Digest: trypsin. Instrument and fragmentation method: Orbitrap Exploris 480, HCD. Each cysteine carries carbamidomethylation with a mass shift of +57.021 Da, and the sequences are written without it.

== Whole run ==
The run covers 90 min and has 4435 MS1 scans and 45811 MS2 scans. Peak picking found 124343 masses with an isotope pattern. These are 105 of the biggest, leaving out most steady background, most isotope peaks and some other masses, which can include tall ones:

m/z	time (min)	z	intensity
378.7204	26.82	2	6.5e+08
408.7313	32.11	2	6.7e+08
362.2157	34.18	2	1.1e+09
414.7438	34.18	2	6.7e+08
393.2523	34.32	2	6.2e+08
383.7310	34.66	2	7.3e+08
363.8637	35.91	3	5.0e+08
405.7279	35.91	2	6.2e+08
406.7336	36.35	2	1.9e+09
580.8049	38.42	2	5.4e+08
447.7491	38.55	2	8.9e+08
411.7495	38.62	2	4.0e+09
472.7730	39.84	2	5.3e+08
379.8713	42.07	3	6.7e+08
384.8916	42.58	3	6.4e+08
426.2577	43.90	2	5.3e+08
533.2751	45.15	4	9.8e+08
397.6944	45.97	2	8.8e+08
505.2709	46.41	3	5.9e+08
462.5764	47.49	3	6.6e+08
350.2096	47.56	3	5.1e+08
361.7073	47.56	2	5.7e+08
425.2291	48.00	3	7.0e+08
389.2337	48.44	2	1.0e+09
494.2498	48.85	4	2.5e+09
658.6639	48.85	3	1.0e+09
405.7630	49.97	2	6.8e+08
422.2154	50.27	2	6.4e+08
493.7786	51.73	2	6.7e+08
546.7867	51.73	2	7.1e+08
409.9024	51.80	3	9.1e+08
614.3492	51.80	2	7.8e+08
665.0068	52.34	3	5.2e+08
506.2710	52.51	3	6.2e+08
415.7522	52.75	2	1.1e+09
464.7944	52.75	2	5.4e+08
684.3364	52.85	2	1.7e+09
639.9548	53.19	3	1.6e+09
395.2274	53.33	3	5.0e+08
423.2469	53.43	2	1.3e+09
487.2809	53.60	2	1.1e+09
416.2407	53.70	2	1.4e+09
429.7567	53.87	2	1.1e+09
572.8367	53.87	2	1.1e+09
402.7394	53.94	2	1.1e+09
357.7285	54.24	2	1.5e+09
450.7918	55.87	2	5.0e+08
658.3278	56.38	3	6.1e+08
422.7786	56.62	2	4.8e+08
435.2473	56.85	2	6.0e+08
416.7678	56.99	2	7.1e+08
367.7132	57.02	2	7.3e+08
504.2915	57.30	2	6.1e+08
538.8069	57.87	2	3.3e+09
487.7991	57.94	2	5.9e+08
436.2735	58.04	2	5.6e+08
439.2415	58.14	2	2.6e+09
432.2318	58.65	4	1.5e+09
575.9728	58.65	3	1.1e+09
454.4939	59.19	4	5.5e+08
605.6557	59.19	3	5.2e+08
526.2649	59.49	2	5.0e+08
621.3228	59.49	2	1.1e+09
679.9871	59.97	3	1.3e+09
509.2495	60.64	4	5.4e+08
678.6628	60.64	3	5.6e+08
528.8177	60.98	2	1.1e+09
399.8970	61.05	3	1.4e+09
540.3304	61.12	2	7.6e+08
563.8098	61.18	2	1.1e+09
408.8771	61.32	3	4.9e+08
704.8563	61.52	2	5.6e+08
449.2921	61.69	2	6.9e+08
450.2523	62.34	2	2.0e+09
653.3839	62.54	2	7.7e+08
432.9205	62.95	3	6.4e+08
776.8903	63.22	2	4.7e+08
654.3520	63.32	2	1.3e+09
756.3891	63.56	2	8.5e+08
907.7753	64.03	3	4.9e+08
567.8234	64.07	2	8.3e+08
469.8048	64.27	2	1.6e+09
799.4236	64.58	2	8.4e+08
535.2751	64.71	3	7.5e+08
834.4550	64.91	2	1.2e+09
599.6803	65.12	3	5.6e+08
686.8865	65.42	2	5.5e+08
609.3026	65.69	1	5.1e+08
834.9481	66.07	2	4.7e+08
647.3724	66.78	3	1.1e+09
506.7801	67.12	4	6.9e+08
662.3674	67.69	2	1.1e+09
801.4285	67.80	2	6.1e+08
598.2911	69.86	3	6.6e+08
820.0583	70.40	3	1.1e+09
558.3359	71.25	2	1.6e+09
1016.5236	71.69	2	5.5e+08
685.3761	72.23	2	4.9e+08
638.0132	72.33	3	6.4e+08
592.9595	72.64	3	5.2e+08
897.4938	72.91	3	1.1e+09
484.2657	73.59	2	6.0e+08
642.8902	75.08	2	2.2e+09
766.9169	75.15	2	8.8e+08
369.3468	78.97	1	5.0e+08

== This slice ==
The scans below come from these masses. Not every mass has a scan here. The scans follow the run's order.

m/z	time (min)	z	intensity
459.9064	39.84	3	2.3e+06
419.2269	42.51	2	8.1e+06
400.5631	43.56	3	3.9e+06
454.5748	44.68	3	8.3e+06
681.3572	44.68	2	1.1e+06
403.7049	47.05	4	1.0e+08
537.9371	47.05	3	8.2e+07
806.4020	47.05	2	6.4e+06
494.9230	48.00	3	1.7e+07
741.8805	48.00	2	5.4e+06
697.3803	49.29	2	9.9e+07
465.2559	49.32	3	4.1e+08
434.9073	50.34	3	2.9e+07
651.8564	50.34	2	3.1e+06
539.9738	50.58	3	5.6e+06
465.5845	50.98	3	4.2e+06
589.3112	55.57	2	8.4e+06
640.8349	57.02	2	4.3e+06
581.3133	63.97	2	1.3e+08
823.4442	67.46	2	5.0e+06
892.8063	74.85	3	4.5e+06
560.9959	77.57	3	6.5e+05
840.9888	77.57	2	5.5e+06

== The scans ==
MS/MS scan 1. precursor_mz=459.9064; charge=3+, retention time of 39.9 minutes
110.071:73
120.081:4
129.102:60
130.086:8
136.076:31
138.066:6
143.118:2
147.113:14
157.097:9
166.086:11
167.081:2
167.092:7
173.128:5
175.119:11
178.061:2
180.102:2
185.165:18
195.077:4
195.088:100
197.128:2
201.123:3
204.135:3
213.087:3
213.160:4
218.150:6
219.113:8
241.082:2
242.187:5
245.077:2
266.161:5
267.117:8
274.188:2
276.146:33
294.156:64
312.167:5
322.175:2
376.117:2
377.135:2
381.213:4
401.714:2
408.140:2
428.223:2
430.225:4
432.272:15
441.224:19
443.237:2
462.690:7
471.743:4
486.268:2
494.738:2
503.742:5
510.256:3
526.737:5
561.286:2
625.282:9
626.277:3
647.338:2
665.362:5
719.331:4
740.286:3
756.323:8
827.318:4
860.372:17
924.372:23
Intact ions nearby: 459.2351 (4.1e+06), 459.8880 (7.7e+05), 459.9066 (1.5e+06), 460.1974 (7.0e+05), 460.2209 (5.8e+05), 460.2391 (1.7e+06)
Explained peaks: 175.119 [y1] | 740.286 [y6] | 827.318 [y7] | 924.372 [y8] | 462.690 [y8^2] | 526.737 [y9^2] | 213.160 [b2] | 860.372 [y8-CH4SO] | 494.738 [y9-CH4SO^2] | 185.165 [a2]
Best match: IVLKPSSSEM(ox)DR (0.90)

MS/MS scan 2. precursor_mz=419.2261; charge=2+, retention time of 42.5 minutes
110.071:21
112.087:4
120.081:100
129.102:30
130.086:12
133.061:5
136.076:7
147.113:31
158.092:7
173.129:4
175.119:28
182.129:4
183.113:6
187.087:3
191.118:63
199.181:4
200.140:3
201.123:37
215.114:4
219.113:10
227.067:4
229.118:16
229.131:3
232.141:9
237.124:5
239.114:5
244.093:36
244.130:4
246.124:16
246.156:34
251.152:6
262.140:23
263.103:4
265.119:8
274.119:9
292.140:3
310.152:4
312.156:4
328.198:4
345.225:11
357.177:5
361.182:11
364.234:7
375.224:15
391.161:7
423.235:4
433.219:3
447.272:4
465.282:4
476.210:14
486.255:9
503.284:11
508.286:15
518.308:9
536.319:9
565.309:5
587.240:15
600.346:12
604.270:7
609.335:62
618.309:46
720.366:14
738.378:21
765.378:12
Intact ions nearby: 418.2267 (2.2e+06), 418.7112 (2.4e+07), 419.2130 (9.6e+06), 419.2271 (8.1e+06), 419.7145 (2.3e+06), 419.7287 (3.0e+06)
Explained peaks: 175.119 [y1] | 232.141 [y2] | 345.225 [y3] | 508.286 [y4] | 609.335 [y5] | 738.378 [y6] | 229.118 [b2] | 158.092 [y1-NH3] | 215.114 [y2-NH3] | 328.198 [y3-NH3] | 720.366 [y6-H2O] | 361.182 [y6-NH3^2] | 312.156 [b3-H2O] | 201.123 [a2] | 112.087 [imm. R-NH3] | 136.076 [imm. Y]
Best match: VETYIGR (0.99)

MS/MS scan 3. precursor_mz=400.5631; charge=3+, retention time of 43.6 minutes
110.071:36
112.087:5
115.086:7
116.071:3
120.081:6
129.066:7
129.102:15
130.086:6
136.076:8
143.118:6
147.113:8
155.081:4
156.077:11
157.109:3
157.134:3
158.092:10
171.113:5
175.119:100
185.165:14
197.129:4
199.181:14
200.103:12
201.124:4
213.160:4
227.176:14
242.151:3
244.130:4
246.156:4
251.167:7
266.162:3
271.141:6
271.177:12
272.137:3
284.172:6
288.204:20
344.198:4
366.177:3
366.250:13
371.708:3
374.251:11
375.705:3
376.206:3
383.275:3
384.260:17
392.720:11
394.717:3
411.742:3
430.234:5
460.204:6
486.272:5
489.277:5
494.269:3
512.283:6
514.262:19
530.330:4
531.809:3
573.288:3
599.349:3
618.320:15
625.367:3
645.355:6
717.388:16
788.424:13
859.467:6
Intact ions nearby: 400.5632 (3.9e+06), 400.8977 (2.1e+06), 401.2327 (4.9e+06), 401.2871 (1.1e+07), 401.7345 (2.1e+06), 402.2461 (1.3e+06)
Explained peaks: 147.113 [y1] | 374.251 [y3] | 489.277 [y4] | 618.320 [y5] | 717.388 [y6] | 788.424 [y7] | 394.717 [y7^2] | 859.467 [y8] | 430.234 [y8^2] | 494.269 [y10^2] | 213.160 [b2] | 129.102 [y1-H2O] | 130.086 [y1-NH3] | 185.165 [a2] | 112.087 [imm. R-NH3]
Best match: VLGAAAVEDARK (0.99)

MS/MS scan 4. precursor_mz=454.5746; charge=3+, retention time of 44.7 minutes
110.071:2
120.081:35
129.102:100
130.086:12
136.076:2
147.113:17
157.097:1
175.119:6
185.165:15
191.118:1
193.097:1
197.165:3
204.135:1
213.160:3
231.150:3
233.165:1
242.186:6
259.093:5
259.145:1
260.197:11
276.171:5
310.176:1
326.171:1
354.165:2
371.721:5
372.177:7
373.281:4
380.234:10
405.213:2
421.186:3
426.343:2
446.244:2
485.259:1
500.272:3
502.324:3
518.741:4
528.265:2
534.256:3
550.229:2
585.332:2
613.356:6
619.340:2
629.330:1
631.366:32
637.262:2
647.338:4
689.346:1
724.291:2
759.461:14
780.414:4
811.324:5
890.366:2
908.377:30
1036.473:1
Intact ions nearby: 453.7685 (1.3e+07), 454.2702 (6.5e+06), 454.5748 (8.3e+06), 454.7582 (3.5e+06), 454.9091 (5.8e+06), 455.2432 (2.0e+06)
Relative to scan 1, the neutral mass is about 16.00 Da lighter. The peaks in common include scan 1's b2 and y1. Moved by the same mass, divided by the ion's charge: scan 1's y6 to 724.291, y7 to 811.324, y8 to 908.377, y9^2 to 518.741.
Explained peaks: 175.119 [y1] | 421.186 [y3] | 550.229 [y4] | 637.262 [y5] | 724.291 [y6] | 811.324 [y7] | 908.377 [y8] | 1036.473 [y9] | 518.741 [y9^2] | 213.160 [b2] | 890.366 [y8-H2O] | 185.165 [a2]
Best match: IVLKPSSSEMDR (0.99)

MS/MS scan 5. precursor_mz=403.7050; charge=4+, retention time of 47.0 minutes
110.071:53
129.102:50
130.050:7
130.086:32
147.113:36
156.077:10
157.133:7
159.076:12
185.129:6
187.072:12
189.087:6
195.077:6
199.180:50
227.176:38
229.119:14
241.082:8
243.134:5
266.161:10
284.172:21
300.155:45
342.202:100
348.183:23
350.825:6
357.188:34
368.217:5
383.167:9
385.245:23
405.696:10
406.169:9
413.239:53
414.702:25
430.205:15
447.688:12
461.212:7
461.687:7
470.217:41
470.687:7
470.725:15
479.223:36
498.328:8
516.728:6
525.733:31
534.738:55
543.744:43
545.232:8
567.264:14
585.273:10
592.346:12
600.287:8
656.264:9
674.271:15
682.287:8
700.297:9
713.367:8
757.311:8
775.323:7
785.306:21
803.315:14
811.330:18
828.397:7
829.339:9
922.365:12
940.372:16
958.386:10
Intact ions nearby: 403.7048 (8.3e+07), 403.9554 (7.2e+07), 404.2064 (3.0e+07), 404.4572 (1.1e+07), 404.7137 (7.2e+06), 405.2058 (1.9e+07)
Explained peaks: 147.113 [y1] | 284.172 [y2] | 713.367 [y6] | 357.188 [y6^2] | 828.397 [y7] | 414.702 [y7^2] | 479.223 [y8^2] | 543.744 [y9^2] | 227.176 [b2] | 342.202 [b3] | 413.239 [b4] | 129.102 [y1-H2O] | 130.086 [y1-NH3] | 266.161 [y2-H2O] | 348.183 [y6-H2O^2] | 405.696 [y7-H2O^2] | 470.217 [y8-H2O^2] | 534.738 [y9-H2O^2] | 199.180 [a2] | 385.245 [a4] | 157.133 [internal AL-CO] | 159.076 [internal DA-CO] | 185.129 [internal AL] | 187.072 [internal DA] | 229.119 [internal LD] | 243.134 [internal LE] | 300.155 [internal LDA] | 430.205 [internal SRGE] | 110.071 [imm. H]
Best match: LLDALEEDSRGEHK (0.99)

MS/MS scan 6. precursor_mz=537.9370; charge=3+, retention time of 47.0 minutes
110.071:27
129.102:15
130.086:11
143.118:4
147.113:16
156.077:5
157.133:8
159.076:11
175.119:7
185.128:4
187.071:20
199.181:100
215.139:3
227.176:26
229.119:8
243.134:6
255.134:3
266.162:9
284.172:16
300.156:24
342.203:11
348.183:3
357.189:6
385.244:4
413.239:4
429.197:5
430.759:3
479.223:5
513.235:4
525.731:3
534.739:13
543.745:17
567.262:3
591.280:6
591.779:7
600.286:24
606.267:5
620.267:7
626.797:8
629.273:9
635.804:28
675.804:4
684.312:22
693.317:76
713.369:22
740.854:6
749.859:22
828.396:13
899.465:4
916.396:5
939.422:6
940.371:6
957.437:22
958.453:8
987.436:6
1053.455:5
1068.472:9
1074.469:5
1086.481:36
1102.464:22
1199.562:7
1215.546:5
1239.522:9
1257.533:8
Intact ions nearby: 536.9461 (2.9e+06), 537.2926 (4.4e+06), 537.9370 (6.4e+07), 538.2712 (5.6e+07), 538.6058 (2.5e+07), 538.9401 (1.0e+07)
The same neutral mass as scan 5, at another charge and at about the same time. The peaks in common include that scan's b4, y1, y2, y6, y6^2, y7, y8^2 and y9^2.
Explained peaks: 147.113 [y1] | 284.172 [y2] | 713.369 [y6] | 357.189 [y6^2] | 828.396 [y7] | 957.437 [y8] | 479.223 [y8^2] | 1086.481 [y9] | 543.745 [y9^2] | 1199.562 [y10] | 600.286 [y10^2] | 635.804 [y11^2] | 693.317 [y12^2] | 749.859 [y13^2] | 227.176 [b2] | 342.203 [b3] | 413.239 [b4] | 129.102 [y1-H2O] | 130.086 [y1-NH3] | 266.162 [y2-H2O] | 348.183 [y6-H2O^2] | 939.422 [y8-H2O] | 1068.472 [y9-H2O] | 534.739 [y9-H2O^2] | 591.280 [y10-H2O^2] | 626.797 [y11-H2O^2] | 684.312 [y12-H2O^2] | 740.854 [y13-H2O^2] | 199.181 [a2] | 385.244 [a4] | 157.133 [internal AL-CO] | 159.076 [internal DA-CO] | 185.128 [internal AL] | 187.071 [internal DA] | 215.139 [internal LE-CO] | 229.119 [internal LD] | 243.134 [internal LE] | 300.156 [internal LDA] | 429.197 [internal DALE] | 110.071 [imm. H] | 591.779 [y10-H2O^2 M+1]
Best match: LLDALEEDSRGEHK (0.99)

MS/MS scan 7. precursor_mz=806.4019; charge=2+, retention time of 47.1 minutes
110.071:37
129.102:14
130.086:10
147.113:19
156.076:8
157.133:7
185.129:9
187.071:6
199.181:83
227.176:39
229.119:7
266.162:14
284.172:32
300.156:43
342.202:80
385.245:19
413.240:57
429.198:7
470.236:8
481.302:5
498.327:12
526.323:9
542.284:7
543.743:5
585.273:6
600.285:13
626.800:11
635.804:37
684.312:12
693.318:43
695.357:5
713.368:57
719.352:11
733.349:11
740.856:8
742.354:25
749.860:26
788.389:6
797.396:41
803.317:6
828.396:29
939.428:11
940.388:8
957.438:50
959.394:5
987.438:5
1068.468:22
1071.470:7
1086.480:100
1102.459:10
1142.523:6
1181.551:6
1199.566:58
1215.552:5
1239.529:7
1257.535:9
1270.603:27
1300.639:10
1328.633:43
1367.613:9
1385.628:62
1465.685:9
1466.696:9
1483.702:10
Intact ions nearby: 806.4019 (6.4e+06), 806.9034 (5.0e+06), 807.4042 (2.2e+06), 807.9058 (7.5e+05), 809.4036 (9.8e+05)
Same neutral mass as scan 6, at another charge and at about the same time. The peaks in common include scan 6's y8, y9, y9^2, y10, y10^2, y11^2, y12^2 and y13^2.
Explained peaks: 147.113 [y1] | 284.172 [y2] | 470.236 [y4] | 713.368 [y6] | 828.396 [y7] | 957.438 [y8] | 1086.480 [y9] | 543.743 [y9^2] | 1199.566 [y10] | 600.285 [y10^2] | 1270.603 [y11] | 635.804 [y11^2] | 1385.628 [y12] | 693.318 [y12^2] | 749.860 [y13^2] | 227.176 [b2] | 342.202 [b3] | 413.240 [b4] | 526.323 [b5] | 1328.633 [b12] | 1465.685 [b13] | 733.349 [b13^2] | 129.102 [y1-H2O] | 130.086 [y1-NH3] | 266.162 [y2-H2O] | 695.357 [y6-H2O] | 939.428 [y8-H2O] | 1068.468 [y9-H2O] | 1181.551 [y10-H2O] | 626.800 [y11-H2O^2] | 1367.613 [y12-H2O] | 684.312 [y12-H2O^2] | 740.856 [y13-H2O^2] | 199.181 [a2] | 385.245 [a4] | 498.327 [a5] | 1300.639 [a12] | 797.396 [parent-H2O^2] | 157.133 [internal AL-CO] | 185.129 [internal AL] | 187.071 [internal DA] | 229.119 [internal LD] | 300.156 [internal LDA] | 429.198 [internal DALE] | 110.071 [imm. H] | 1466.696 [b13 M+1]
Best match: LLDALEEDSRGEHK (0.99)

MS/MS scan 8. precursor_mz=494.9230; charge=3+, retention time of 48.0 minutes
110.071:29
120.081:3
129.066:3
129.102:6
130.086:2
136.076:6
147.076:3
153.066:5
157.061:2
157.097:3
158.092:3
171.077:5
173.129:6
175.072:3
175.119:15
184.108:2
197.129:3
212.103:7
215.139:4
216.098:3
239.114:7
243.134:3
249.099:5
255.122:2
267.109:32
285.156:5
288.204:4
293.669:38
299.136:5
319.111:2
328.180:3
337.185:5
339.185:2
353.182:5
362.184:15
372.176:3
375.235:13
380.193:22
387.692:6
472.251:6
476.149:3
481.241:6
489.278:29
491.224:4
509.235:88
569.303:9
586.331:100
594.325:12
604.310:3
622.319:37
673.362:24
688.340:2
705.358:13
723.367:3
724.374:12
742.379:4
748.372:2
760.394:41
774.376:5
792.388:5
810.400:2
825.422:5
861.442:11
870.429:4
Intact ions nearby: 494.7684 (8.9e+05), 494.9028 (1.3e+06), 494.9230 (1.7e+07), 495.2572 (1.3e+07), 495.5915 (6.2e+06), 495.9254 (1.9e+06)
Explained peaks: 175.119 [y1] | 288.204 [y2] | 375.235 [y3] | 489.278 [y4] | 586.331 [y5] | 293.669 [y5^2] | 673.362 [y6] | 337.185 [y6^2] | 760.394 [y7] | 861.442 [y8] | 267.109 [b2] | 380.193 [b3] | 509.235 [b4] | 255.122 [b4^2] | 622.319 [b5] | 723.367 [b6] | 362.184 [b6^2] | 810.400 [b7] | 158.092 [y1-NH3] | 472.251 [y4-NH3] | 569.303 [y5-NH3] | 285.156 [y5-NH3^2] | 328.180 [y6-H2O^2] | 742.379 [y7-H2O] | 249.099 [b2-H2O] | 491.224 [b4-H2O] | 604.310 [b5-H2O] | 705.358 [b6-H2O] | 353.182 [b6-H2O^2] | 792.388 [b7-H2O] | 239.114 [a2] | 481.241 [a4] | 594.325 [a5] | 147.076 [internal SS-CO] | 157.061 [internal SS-H2O] | 175.072 [internal SS] | 184.108 [internal PN-CO] | 197.129 [internal IT-H2O] | 212.103 [internal PN] | 215.139 [internal IT] | 243.134 [internal EI] | 299.136 [internal SPN] | 372.176 [internal EIE] | 110.071 [imm. H]
Best match: HEIEITSSPNSLR (0.99)

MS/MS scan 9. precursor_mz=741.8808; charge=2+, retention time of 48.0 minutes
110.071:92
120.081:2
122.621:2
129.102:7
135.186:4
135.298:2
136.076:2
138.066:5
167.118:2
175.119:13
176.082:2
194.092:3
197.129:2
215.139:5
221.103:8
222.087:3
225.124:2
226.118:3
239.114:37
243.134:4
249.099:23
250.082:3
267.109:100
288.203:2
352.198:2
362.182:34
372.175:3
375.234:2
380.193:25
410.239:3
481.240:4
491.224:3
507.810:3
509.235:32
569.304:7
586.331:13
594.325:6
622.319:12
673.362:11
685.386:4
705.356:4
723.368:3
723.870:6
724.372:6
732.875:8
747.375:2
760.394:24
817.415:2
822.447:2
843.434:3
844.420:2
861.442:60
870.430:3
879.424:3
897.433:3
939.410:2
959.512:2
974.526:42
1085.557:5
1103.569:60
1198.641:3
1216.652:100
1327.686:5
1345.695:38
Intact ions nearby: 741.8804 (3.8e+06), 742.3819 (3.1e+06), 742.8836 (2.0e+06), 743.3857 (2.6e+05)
Same neutral mass as scan 8, in a different charge state and at about the same time. The peaks in common include that scan's b6, y1, y2, y3, y5, y6, y7 and y8.
Explained peaks: 175.119 [y1] | 288.203 [y2] | 375.234 [y3] | 586.331 [y5] | 673.362 [y6] | 760.394 [y7] | 861.442 [y8] | 974.526 [y9] | 1103.569 [y10] | 1216.652 [y11] | 1345.695 [y12] | 267.109 [b2] | 380.193 [b3] | 509.235 [b4] | 622.319 [b5] | 723.368 [b6] | 897.433 [b8] | 569.304 [y5-NH3] | 843.434 [y8-H2O] | 844.420 [y8-NH3] | 1085.557 [y10-H2O] | 1198.641 [y11-H2O] | 1327.686 [y12-H2O] | 249.099 [b2-H2O] | 491.224 [b4-H2O] | 705.356 [b6-H2O] | 879.424 [b8-H2O] | 239.114 [a2] | 352.198 [a3] | 481.240 [a4] | 594.325 [a5] | 732.875 [parent-H2O^2] | 197.129 [internal IT-H2O] | 215.139 [internal IT] | 225.124 [internal EI-H2O] | 243.134 [internal EI] | 372.175 [internal EIE] | 110.071 [imm. H]
Best match: HEIEITSSPNSLR (0.99)

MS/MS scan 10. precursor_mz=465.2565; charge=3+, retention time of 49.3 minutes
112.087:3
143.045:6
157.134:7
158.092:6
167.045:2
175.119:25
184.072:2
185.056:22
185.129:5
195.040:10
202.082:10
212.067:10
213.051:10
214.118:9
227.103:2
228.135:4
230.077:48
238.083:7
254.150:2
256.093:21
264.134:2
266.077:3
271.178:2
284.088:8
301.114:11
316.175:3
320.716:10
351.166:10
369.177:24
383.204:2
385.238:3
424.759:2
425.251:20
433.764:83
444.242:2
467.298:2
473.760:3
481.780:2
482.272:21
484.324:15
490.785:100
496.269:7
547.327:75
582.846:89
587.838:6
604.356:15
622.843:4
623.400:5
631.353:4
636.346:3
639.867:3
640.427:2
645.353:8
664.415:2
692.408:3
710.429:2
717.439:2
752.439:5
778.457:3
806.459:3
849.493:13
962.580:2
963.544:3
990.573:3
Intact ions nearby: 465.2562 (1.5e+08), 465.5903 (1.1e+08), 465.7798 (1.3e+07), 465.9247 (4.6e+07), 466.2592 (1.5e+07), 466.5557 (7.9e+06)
Explained peaks: 175.119 [y1] | 484.324 [y4] | 640.427 [y5] | 320.716 [y5^2] | 385.238 [y6^2] | 433.764 [y7^2] | 490.785 [y8^2] | 547.327 [y9^2] | 582.846 [y10^2] | 639.867 [y11^2] | 230.077 [b2] | 301.114 [b3] | 158.092 [y1-NH3] | 271.178 [y2-NH3] | 467.298 [y4-NH3] | 623.400 [y5-NH3] | 752.439 [y6-NH3] | 849.493 [y7-NH3] | 424.759 [y7-H2O^2] | 425.251 [y7-NH3^2] | 963.544 [y8-NH3] | 481.780 [y8-H2O^2] | 482.272 [y8-NH3^2] | 631.353 [y11-NH3^2] | 212.067 [b2-H2O] | 213.051 [b2-NH3] | 284.088 [b3-NH3] | 202.082 [a2] | 157.134 [internal AL-CO] | 185.129 [internal AL] | 227.103 [internal PE] | 228.135 [internal LN] | 383.204 [internal PER] | 692.408 [internal PERPVL] | 112.087 [imm. R-NH3]
Best match: DNALNPERPVLR (0.99)

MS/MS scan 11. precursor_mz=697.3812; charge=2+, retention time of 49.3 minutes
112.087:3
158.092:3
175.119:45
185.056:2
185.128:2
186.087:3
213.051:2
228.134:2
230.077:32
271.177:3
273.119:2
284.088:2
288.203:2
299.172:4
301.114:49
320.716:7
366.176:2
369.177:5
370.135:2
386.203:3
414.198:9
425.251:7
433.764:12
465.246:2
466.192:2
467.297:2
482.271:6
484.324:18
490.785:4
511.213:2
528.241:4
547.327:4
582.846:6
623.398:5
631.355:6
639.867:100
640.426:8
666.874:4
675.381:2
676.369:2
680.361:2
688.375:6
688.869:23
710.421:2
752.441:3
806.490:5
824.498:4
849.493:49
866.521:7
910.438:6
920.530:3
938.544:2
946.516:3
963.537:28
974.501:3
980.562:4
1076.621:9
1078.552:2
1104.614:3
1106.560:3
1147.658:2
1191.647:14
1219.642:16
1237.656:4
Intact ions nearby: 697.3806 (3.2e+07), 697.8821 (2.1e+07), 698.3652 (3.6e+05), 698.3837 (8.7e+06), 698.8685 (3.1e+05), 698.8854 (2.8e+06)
The same neutral mass as scan 10, at another charge and at about the same time. The peaks in common include that scan's y1, y4, y5, y7^2, y8^2, y9^2, y10^2 and y11^2.
Explained peaks: 175.119 [y1] | 288.203 [y2] | 484.324 [y4] | 640.426 [y5] | 866.521 [y7] | 433.764 [y7^2] | 980.562 [y8] | 490.785 [y8^2] | 547.327 [y9^2] | 582.846 [y10^2] | 639.867 [y11^2] | 230.077 [b2] | 301.114 [b3] | 414.198 [b4] | 528.241 [b5] | 910.438 [b8] | 1106.560 [b10] | 1219.642 [b11] | 158.092 [y1-NH3] | 271.177 [y2-NH3] | 467.297 [y4-NH3] | 623.398 [y5-NH3] | 752.441 [y6-NH3] | 849.493 [y7-NH3] | 425.251 [y7-NH3^2] | 963.537 [y8-NH3] | 482.271 [y8-NH3^2] | 1076.621 [y9-NH3] | 1147.658 [y10-NH3] | 631.355 [y11-NH3^2] | 213.051 [b2-NH3] | 284.088 [b3-NH3] | 511.213 [b5-NH3] | 273.119 [a3] | 386.203 [a4] | 1191.647 [a11] | 688.375 [parent-H2O^2] | 688.869 [parent-NH3^2] | 185.128 [internal AL] | 186.087 [internal NA] | 228.134 [internal LN] | 299.172 [internal NAL] | 112.087 [imm. R-NH3]
Best match: DNALNPERPVLR (0.99)

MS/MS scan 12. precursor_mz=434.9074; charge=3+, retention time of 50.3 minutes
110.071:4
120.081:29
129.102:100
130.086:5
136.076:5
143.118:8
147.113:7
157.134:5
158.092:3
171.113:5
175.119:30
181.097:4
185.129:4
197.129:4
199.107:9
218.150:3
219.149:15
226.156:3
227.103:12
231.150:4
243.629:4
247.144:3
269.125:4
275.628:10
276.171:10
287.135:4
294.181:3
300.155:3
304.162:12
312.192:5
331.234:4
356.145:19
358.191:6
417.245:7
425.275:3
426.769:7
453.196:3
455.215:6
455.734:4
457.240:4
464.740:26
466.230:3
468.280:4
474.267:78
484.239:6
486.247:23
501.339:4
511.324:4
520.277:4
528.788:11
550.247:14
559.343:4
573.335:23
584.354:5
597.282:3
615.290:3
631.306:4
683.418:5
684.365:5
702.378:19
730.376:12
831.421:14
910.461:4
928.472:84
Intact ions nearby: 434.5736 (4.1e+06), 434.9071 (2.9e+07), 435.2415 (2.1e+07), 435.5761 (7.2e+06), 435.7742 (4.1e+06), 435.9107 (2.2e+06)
Explained peaks: 175.119 [y1] | 304.162 [y2] | 417.245 [y3] | 474.267 [y4] | 573.335 [y5] | 702.378 [y6] | 831.421 [y7] | 928.472 [y8] | 464.740 [y8^2] | 528.788 [y9^2] | 247.144 [b2] | 730.376 [b6] | 158.092 [y1-NH3] | 287.135 [y2-NH3] | 457.240 [y4-NH3] | 684.365 [y6-H2O] | 910.461 [y8-H2O] | 455.734 [y8-H2O^2] | 520.277 [y9-NH3^2] | 219.149 [a2] | 143.118 [internal GL-CO] | 171.113 [internal GL] | 199.107 [internal PE-CO] | 226.156 [internal KP] | 227.103 [internal PE] | 276.171 [internal FK] | 300.155 [internal GLE] | 356.145 [internal PEE] | 455.215 [internal PEEV] | 484.239 [internal KPEE] | 120.081 [imm. F]
Best match: VFKPEEVGLER (0.99)

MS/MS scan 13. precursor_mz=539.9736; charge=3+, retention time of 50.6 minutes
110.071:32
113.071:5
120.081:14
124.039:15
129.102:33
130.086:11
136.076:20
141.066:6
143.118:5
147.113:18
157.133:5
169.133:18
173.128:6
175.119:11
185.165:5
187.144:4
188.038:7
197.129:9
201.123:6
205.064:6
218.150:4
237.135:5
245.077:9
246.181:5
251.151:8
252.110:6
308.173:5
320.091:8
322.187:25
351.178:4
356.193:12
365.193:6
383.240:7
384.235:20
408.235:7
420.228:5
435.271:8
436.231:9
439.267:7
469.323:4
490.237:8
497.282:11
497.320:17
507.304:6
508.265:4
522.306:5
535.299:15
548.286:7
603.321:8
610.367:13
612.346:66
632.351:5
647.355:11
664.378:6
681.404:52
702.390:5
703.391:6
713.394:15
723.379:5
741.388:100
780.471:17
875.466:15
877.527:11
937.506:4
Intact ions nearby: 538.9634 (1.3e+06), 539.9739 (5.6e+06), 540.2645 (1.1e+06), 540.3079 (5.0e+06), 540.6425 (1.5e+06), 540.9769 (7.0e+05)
Explained peaks: 147.113 [y1] | 246.181 [y2] | 383.240 [y3] | 497.282 [y4] | 610.367 [y5] | 681.404 [y6] | 780.471 [y7] | 877.527 [y8] | 439.267 [y8^2] | 384.235 [b3] | 497.320 [b4] | 612.346 [b5] | 741.388 [b6] | 937.506 [b8] | 129.102 [y1-H2O] | 130.086 [y1-NH3] | 664.378 [y6-NH3] | 723.379 [b6-H2O] | 469.323 [a4] | 713.394 [a6] | 169.133 [internal PV-CO] | 197.129 [internal PV] | 237.135 [internal HV] | 245.077 [internal DE] | 252.110 [internal NH] | 351.178 [internal NHV] | 365.193 [internal INH] | 436.231 [internal AINH] | 632.351 [internal PVAINH] | 110.071 [imm. H]
Best match: RNLIDEPVAINHVK (0.99)

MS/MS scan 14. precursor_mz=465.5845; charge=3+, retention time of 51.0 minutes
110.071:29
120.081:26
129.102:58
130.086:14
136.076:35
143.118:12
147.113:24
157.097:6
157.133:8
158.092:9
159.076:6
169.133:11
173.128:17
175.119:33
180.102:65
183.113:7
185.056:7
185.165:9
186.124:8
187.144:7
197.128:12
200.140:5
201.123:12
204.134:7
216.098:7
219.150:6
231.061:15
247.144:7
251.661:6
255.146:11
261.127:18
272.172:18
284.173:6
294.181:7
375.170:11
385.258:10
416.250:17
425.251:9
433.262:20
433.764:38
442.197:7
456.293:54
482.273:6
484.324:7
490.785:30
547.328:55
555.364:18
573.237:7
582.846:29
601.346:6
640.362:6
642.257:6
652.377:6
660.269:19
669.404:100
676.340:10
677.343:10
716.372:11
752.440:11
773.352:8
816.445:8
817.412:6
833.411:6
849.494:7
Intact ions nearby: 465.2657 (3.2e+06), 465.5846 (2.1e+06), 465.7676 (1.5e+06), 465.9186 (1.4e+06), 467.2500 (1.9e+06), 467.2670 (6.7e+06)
Against scan 11, this peptide measures about 0.98 Da heavier. The peaks in common include scan 11's y1, y4, y7^2, y8^2, y9^2 and y10^2. Moved by the same mass, divided by the ion's charge: scan 11's b2 to 231.061, y11^2 to 640.362.
Explained peaks: 175.119 [y1] | 484.324 [y4] | 433.764 [y7^2] | 490.785 [y8^2] | 547.328 [y9^2] | 582.846 [y10^2] | 640.362 [y11^2] | 231.061 [b2] | 158.092 [y1-NH3] | 752.440 [y6-NH3] | 849.494 [y7-NH3] | 425.251 [y7-NH3^2] | 482.273 [y8-NH3^2]
Best match: DN(deam)ALNPERPVLR (0.99)

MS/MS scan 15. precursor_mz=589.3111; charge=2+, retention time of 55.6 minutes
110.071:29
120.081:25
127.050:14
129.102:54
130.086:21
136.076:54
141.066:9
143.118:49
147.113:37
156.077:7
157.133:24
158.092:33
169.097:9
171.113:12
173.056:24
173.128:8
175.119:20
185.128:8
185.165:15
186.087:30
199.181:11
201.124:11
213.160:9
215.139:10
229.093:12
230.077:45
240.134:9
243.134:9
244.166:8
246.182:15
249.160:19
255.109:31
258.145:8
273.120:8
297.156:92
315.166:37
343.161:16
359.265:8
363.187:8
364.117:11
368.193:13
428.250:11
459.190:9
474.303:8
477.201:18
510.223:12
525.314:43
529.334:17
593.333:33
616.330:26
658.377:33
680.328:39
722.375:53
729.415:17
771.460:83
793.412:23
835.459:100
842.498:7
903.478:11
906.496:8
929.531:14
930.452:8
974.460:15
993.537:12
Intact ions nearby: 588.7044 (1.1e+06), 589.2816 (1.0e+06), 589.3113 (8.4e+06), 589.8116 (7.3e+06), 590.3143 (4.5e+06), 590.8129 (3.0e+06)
Explained peaks: 147.113 [y1] | 246.182 [y2] | 359.265 [y3] | 593.333 [y5] | 722.375 [y6] | 835.459 [y7] | 173.056 [b2] | 230.077 [b3] | 343.161 [b4] | 129.102 [y1-H2O] | 130.086 [y1-NH3] | 529.334 [y5-CH4SO] | 658.377 [y6-CH4SO] | 771.460 [y7-CH4SO] | 315.166 [a4] | 364.117 [internal ESM(ox)] | 477.201 [internal LESM(ox)]
Best match: GDGILESM(ox)IVK (0.99)

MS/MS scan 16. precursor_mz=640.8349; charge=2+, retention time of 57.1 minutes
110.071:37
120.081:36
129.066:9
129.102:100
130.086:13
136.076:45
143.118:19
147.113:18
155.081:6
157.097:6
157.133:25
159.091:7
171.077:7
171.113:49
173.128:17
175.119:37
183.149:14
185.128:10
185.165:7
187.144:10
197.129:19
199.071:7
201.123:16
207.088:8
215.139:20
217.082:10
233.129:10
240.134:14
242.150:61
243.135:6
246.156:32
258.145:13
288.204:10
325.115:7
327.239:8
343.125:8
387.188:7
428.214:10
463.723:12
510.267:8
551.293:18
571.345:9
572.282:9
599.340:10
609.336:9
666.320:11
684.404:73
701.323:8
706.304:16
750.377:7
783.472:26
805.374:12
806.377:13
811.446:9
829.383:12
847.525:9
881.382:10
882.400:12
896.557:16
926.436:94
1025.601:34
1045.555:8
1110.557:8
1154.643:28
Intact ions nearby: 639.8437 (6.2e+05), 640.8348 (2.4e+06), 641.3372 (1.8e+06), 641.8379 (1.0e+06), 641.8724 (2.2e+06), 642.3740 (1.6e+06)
Explained peaks: 175.119 [y1] | 551.293 [y4] | 666.320 [y5] | 829.383 [y6] | 926.436 [y7] | 463.723 [y7^2] | 1110.557 [y9] | 171.113 [b2] | 242.150 [b3] | 143.118 [a2] | 136.076 [imm. Y]
Best match: VAALPYDVYNR (0.99)

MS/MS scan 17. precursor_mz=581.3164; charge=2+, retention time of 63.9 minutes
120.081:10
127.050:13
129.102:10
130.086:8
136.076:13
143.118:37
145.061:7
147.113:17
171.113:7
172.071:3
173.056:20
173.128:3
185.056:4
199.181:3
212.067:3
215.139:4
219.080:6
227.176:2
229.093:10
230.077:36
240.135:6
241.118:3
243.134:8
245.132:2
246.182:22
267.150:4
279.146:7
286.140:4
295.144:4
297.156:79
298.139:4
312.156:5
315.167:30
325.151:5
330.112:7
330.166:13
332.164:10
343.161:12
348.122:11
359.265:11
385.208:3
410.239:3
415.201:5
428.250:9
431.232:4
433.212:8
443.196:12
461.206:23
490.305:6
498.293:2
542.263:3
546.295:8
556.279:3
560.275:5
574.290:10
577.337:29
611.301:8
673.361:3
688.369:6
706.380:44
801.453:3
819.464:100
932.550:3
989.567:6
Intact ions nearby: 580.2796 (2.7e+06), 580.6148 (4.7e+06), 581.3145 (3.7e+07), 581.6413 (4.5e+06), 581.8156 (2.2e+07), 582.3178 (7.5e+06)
Against scan 15, this peptide measures about 15.99 Da lighter. Recurring here: scan 15's b2, b3, b4, y1, y2 and y3. Shifted by that mass: scan 15's y5 to 577.337, y6 to 706.380, y7 to 819.464.
Explained peaks: 147.113 [y1] | 246.182 [y2] | 359.265 [y3] | 490.305 [y4] | 577.337 [y5] | 706.380 [y6] | 819.464 [y7] | 410.239 [y7^2] | 932.550 [y8] | 989.567 [y9] | 173.056 [b2] | 230.077 [b3] | 343.161 [b4] | 129.102 [y1-H2O] | 130.086 [y1-NH3] | 688.369 [y6-H2O] | 801.453 [y7-H2O] | 212.067 [b3-H2O] | 325.151 [b4-H2O] | 145.061 [a2] | 315.167 [a4] | 143.118 [internal GI-CO] | 171.113 [internal GI] | 199.181 [internal IL-CO] | 215.139 [internal LE-CO] | 219.080 [internal SM] | 227.176 [internal IL] | 243.134 [internal LE] | 245.132 [internal MI] | 286.140 [internal DGI] | 312.156 [internal LES-H2O] | 330.112 [internal ESM-H2O] | 330.166 [internal LES] | 332.164 [internal SMI] | 348.122 [internal ESM] | 431.232 [internal SMIV] | 461.206 [internal LESM]
Best match: GDGILESMIVK (0.90)

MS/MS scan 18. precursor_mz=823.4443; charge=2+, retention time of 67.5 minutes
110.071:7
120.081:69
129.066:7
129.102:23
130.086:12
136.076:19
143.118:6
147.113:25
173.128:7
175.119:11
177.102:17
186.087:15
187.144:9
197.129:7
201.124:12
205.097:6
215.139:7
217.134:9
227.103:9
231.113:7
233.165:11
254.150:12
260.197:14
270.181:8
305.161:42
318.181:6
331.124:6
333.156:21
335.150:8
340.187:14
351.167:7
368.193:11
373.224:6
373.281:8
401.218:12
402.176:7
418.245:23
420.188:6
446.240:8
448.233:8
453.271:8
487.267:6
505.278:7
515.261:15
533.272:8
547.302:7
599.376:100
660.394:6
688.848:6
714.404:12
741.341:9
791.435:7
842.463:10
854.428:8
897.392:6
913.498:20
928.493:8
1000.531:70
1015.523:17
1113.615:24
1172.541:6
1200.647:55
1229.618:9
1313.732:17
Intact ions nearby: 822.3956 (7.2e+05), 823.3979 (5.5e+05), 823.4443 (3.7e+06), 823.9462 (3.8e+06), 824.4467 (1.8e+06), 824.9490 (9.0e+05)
Explained peaks: 147.113 [y1] | 260.197 [y2] | 373.281 [y3] | 599.376 [y5] | 714.404 [y6] | 842.463 [y7] | 913.498 [y8] | 1000.531 [y9] | 1113.615 [y10] | 1200.647 [y11] | 1313.732 [y12] | 129.066 [b2] | 186.087 [b3] | 333.156 [b4] | 446.240 [b5] | 533.272 [b6] | 129.102 [y1-H2O] | 130.086 [y1-NH3] | 515.261 [b6-H2O] | 305.161 [a4] | 418.245 [a5] | 505.278 [a6] | 173.128 [internal LS-CO] | 177.102 [internal GF-CO] | 201.124 [internal LS] | 205.097 [internal GF] | 227.103 [internal PE] | 318.181 [internal GFL] | 340.187 [internal PEL] | 453.271 [internal PELL] | 120.081 [imm. F]
Best match: GAGFLSISAQDPELLK (0.99)

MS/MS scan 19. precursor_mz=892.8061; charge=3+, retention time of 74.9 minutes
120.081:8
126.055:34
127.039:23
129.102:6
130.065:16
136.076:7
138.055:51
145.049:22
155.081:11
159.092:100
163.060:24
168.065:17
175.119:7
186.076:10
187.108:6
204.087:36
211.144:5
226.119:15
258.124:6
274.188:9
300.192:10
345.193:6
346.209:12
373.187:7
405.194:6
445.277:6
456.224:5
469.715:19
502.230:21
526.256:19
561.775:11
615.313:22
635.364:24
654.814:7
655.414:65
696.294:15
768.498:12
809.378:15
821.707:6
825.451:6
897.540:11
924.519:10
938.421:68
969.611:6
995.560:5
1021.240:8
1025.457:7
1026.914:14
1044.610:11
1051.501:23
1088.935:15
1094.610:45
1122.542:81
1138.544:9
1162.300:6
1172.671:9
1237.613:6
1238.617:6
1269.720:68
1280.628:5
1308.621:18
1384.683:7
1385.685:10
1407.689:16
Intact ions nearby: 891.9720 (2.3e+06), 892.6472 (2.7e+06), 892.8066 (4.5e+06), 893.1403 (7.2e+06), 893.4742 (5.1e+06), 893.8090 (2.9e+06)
Explained peaks: 346.209 [y3] | 445.277 [y4] | 655.414 [y6] | 768.498 [y7] | 897.540 [y8] | 1044.610 [y9] | 1172.671 [y11] | 1269.720 [y12] | 635.364 [y12^2] | 696.294 [b7] | 809.378 [b8] | 405.194 [b8^2] | 938.421 [b9] | 469.715 [b9^2] | 1051.501 [b10] | 526.256 [b10^2] | 1122.542 [b11] | 561.775 [b11^2] | 1308.621 [b12] | 654.814 [b12^2] | 1407.689 [b13] | 129.102 [y1-H2O] | 1280.628 [a12] | 155.081 [internal PG] | 211.144 [internal IP] | 226.119 [internal PGA] | 258.124 [internal AW] | 373.187 [internal PGAF] | 502.230 [internal PGAFE] | 615.313 [internal PGAFEI] | 120.081 [imm. F] | 159.092 [imm. W]
Best match: HGVAESDIEIAWVPGAFEIPLVAQK (0.99)

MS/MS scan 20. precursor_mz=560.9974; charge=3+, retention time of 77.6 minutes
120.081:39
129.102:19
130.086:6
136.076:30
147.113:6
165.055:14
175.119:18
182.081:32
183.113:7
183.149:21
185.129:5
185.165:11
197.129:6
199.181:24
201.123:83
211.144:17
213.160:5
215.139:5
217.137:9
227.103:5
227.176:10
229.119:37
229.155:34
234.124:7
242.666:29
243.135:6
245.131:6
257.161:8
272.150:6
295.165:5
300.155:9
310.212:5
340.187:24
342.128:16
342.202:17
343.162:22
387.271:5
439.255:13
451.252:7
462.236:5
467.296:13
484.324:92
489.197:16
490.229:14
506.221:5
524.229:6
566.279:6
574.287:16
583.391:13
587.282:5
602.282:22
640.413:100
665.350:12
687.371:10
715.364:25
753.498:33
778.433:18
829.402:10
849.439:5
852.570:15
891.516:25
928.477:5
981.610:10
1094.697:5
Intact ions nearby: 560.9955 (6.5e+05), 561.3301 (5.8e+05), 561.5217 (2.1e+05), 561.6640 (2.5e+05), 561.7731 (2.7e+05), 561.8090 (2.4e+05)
Explained peaks: 175.119 [y1] | 387.271 [y3] | 484.324 [y4] | 242.666 [y4^2] | 583.391 [y5] | 640.413 [y6] | 753.498 [y7] | 852.570 [y8] | 981.610 [y9] | 1094.697 [y10] | 229.119 [b2] | 343.162 [b3] | 490.229 [b4] | 587.282 [b5] | 829.402 [b7] | 928.477 [b8] | 257.161 [y2-NH3] | 467.296 [y4-NH3] | 201.123 [a2] | 462.236 [a4] | 183.149 [internal PI-CO] | 185.165 [internal VI-CO] | 197.129 [internal VP] | 211.144 [internal PI] | 213.160 [internal VI] | 215.139 [internal IE-CO] | 243.135 [internal IE] | 245.131 [internal FP] | 310.212 [internal VPI] | 340.187 [internal PIE] | 342.202 [internal IEV] | 439.255 [internal PIEV] | 120.081 [imm. F]
Best match: DLNFPIEVIGVPIVR (0.90)

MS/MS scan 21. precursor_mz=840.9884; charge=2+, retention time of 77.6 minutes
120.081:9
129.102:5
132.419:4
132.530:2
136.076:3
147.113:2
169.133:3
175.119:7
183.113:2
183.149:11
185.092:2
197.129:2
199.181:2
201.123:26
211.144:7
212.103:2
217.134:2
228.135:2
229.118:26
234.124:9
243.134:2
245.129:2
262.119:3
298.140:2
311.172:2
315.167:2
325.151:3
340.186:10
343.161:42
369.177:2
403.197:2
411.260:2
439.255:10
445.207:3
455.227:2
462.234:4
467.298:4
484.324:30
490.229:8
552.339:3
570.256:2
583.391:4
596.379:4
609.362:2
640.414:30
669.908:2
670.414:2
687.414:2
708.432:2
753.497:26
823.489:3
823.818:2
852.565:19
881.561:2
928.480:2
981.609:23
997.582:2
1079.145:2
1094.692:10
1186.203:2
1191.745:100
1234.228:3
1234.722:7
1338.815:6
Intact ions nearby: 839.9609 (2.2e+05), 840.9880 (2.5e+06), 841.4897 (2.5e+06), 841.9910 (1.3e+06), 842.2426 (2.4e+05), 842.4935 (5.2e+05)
Same neutral mass as scan 20, in a different charge state and at about the same time. The peaks in common include that scan's y1, y4, y5, y6, y7, y8, y9 and y10.
Explained peaks: 175.119 [y1] | 484.324 [y4] | 583.391 [y5] | 640.414 [y6] | 753.497 [y7] | 852.565 [y8] | 981.609 [y9] | 1094.692 [y10] | 1191.745 [y11] | 596.379 [y11^2] | 1338.815 [y12] | 669.908 [y12^2] | 229.118 [b2] | 343.161 [b3] | 490.229 [b4] | 928.480 [b8] | 467.298 [y4-NH3] | 325.151 [b3-H2O] | 570.256 [b5-NH3] | 201.123 [a2] | 315.167 [a3] | 462.234 [a4] | 169.133 [internal VP-CO] | 183.149 [internal PI-CO] | 197.129 [internal VP] | 211.144 [internal PI] | 217.134 [internal FP-CO] | 228.135 [internal LN] | 234.124 [internal NF-CO] | 243.134 [internal IE] | 245.129 [internal FP] | 262.119 [internal NF] | 340.186 [internal PIE] | 439.255 [internal PIEV] | 552.339 [internal PIEVI] | 609.362 [internal PIEVIG] | 120.081 [imm. F] | 670.414 [y12^2 M+1]
Best match: DLNFPIEVIGVPIVR (0.99)

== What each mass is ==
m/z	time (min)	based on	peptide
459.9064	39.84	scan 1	IVLKPSSSEM(ox)DR
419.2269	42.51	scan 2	VETYIGR
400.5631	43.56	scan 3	VLGAAAVEDARK
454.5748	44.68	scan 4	IVLKPSSSEMDR
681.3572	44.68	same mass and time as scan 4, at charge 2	IVLKPSSSEMDR
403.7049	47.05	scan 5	LLDALEEDSRGEHK
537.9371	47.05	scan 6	LLDALEEDSRGEHK
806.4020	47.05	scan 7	LLDALEEDSRGEHK
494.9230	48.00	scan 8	HEIEITSSPNSLR
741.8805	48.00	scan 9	HEIEITSSPNSLR
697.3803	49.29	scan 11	DNALNPERPVLR
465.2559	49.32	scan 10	DNALNPERPVLR
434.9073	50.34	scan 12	VFKPEEVGLER
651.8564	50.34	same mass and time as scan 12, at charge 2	VFKPEEVGLER
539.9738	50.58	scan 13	RNLIDEPVAINHVK
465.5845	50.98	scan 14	DN(deam)ALNPERPVLR
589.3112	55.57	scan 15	GDGILESM(ox)IVK
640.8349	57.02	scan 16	VAALPYDVYNR
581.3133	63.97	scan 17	GDGILESMIVK
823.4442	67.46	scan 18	GAGFLSISAQDPELLK
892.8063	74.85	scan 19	HGVAESDIEIAWVPGAFEIPLVAQK
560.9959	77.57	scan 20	DLNFPIEVIGVPIVR
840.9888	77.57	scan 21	DLNFPIEVIGVPIVR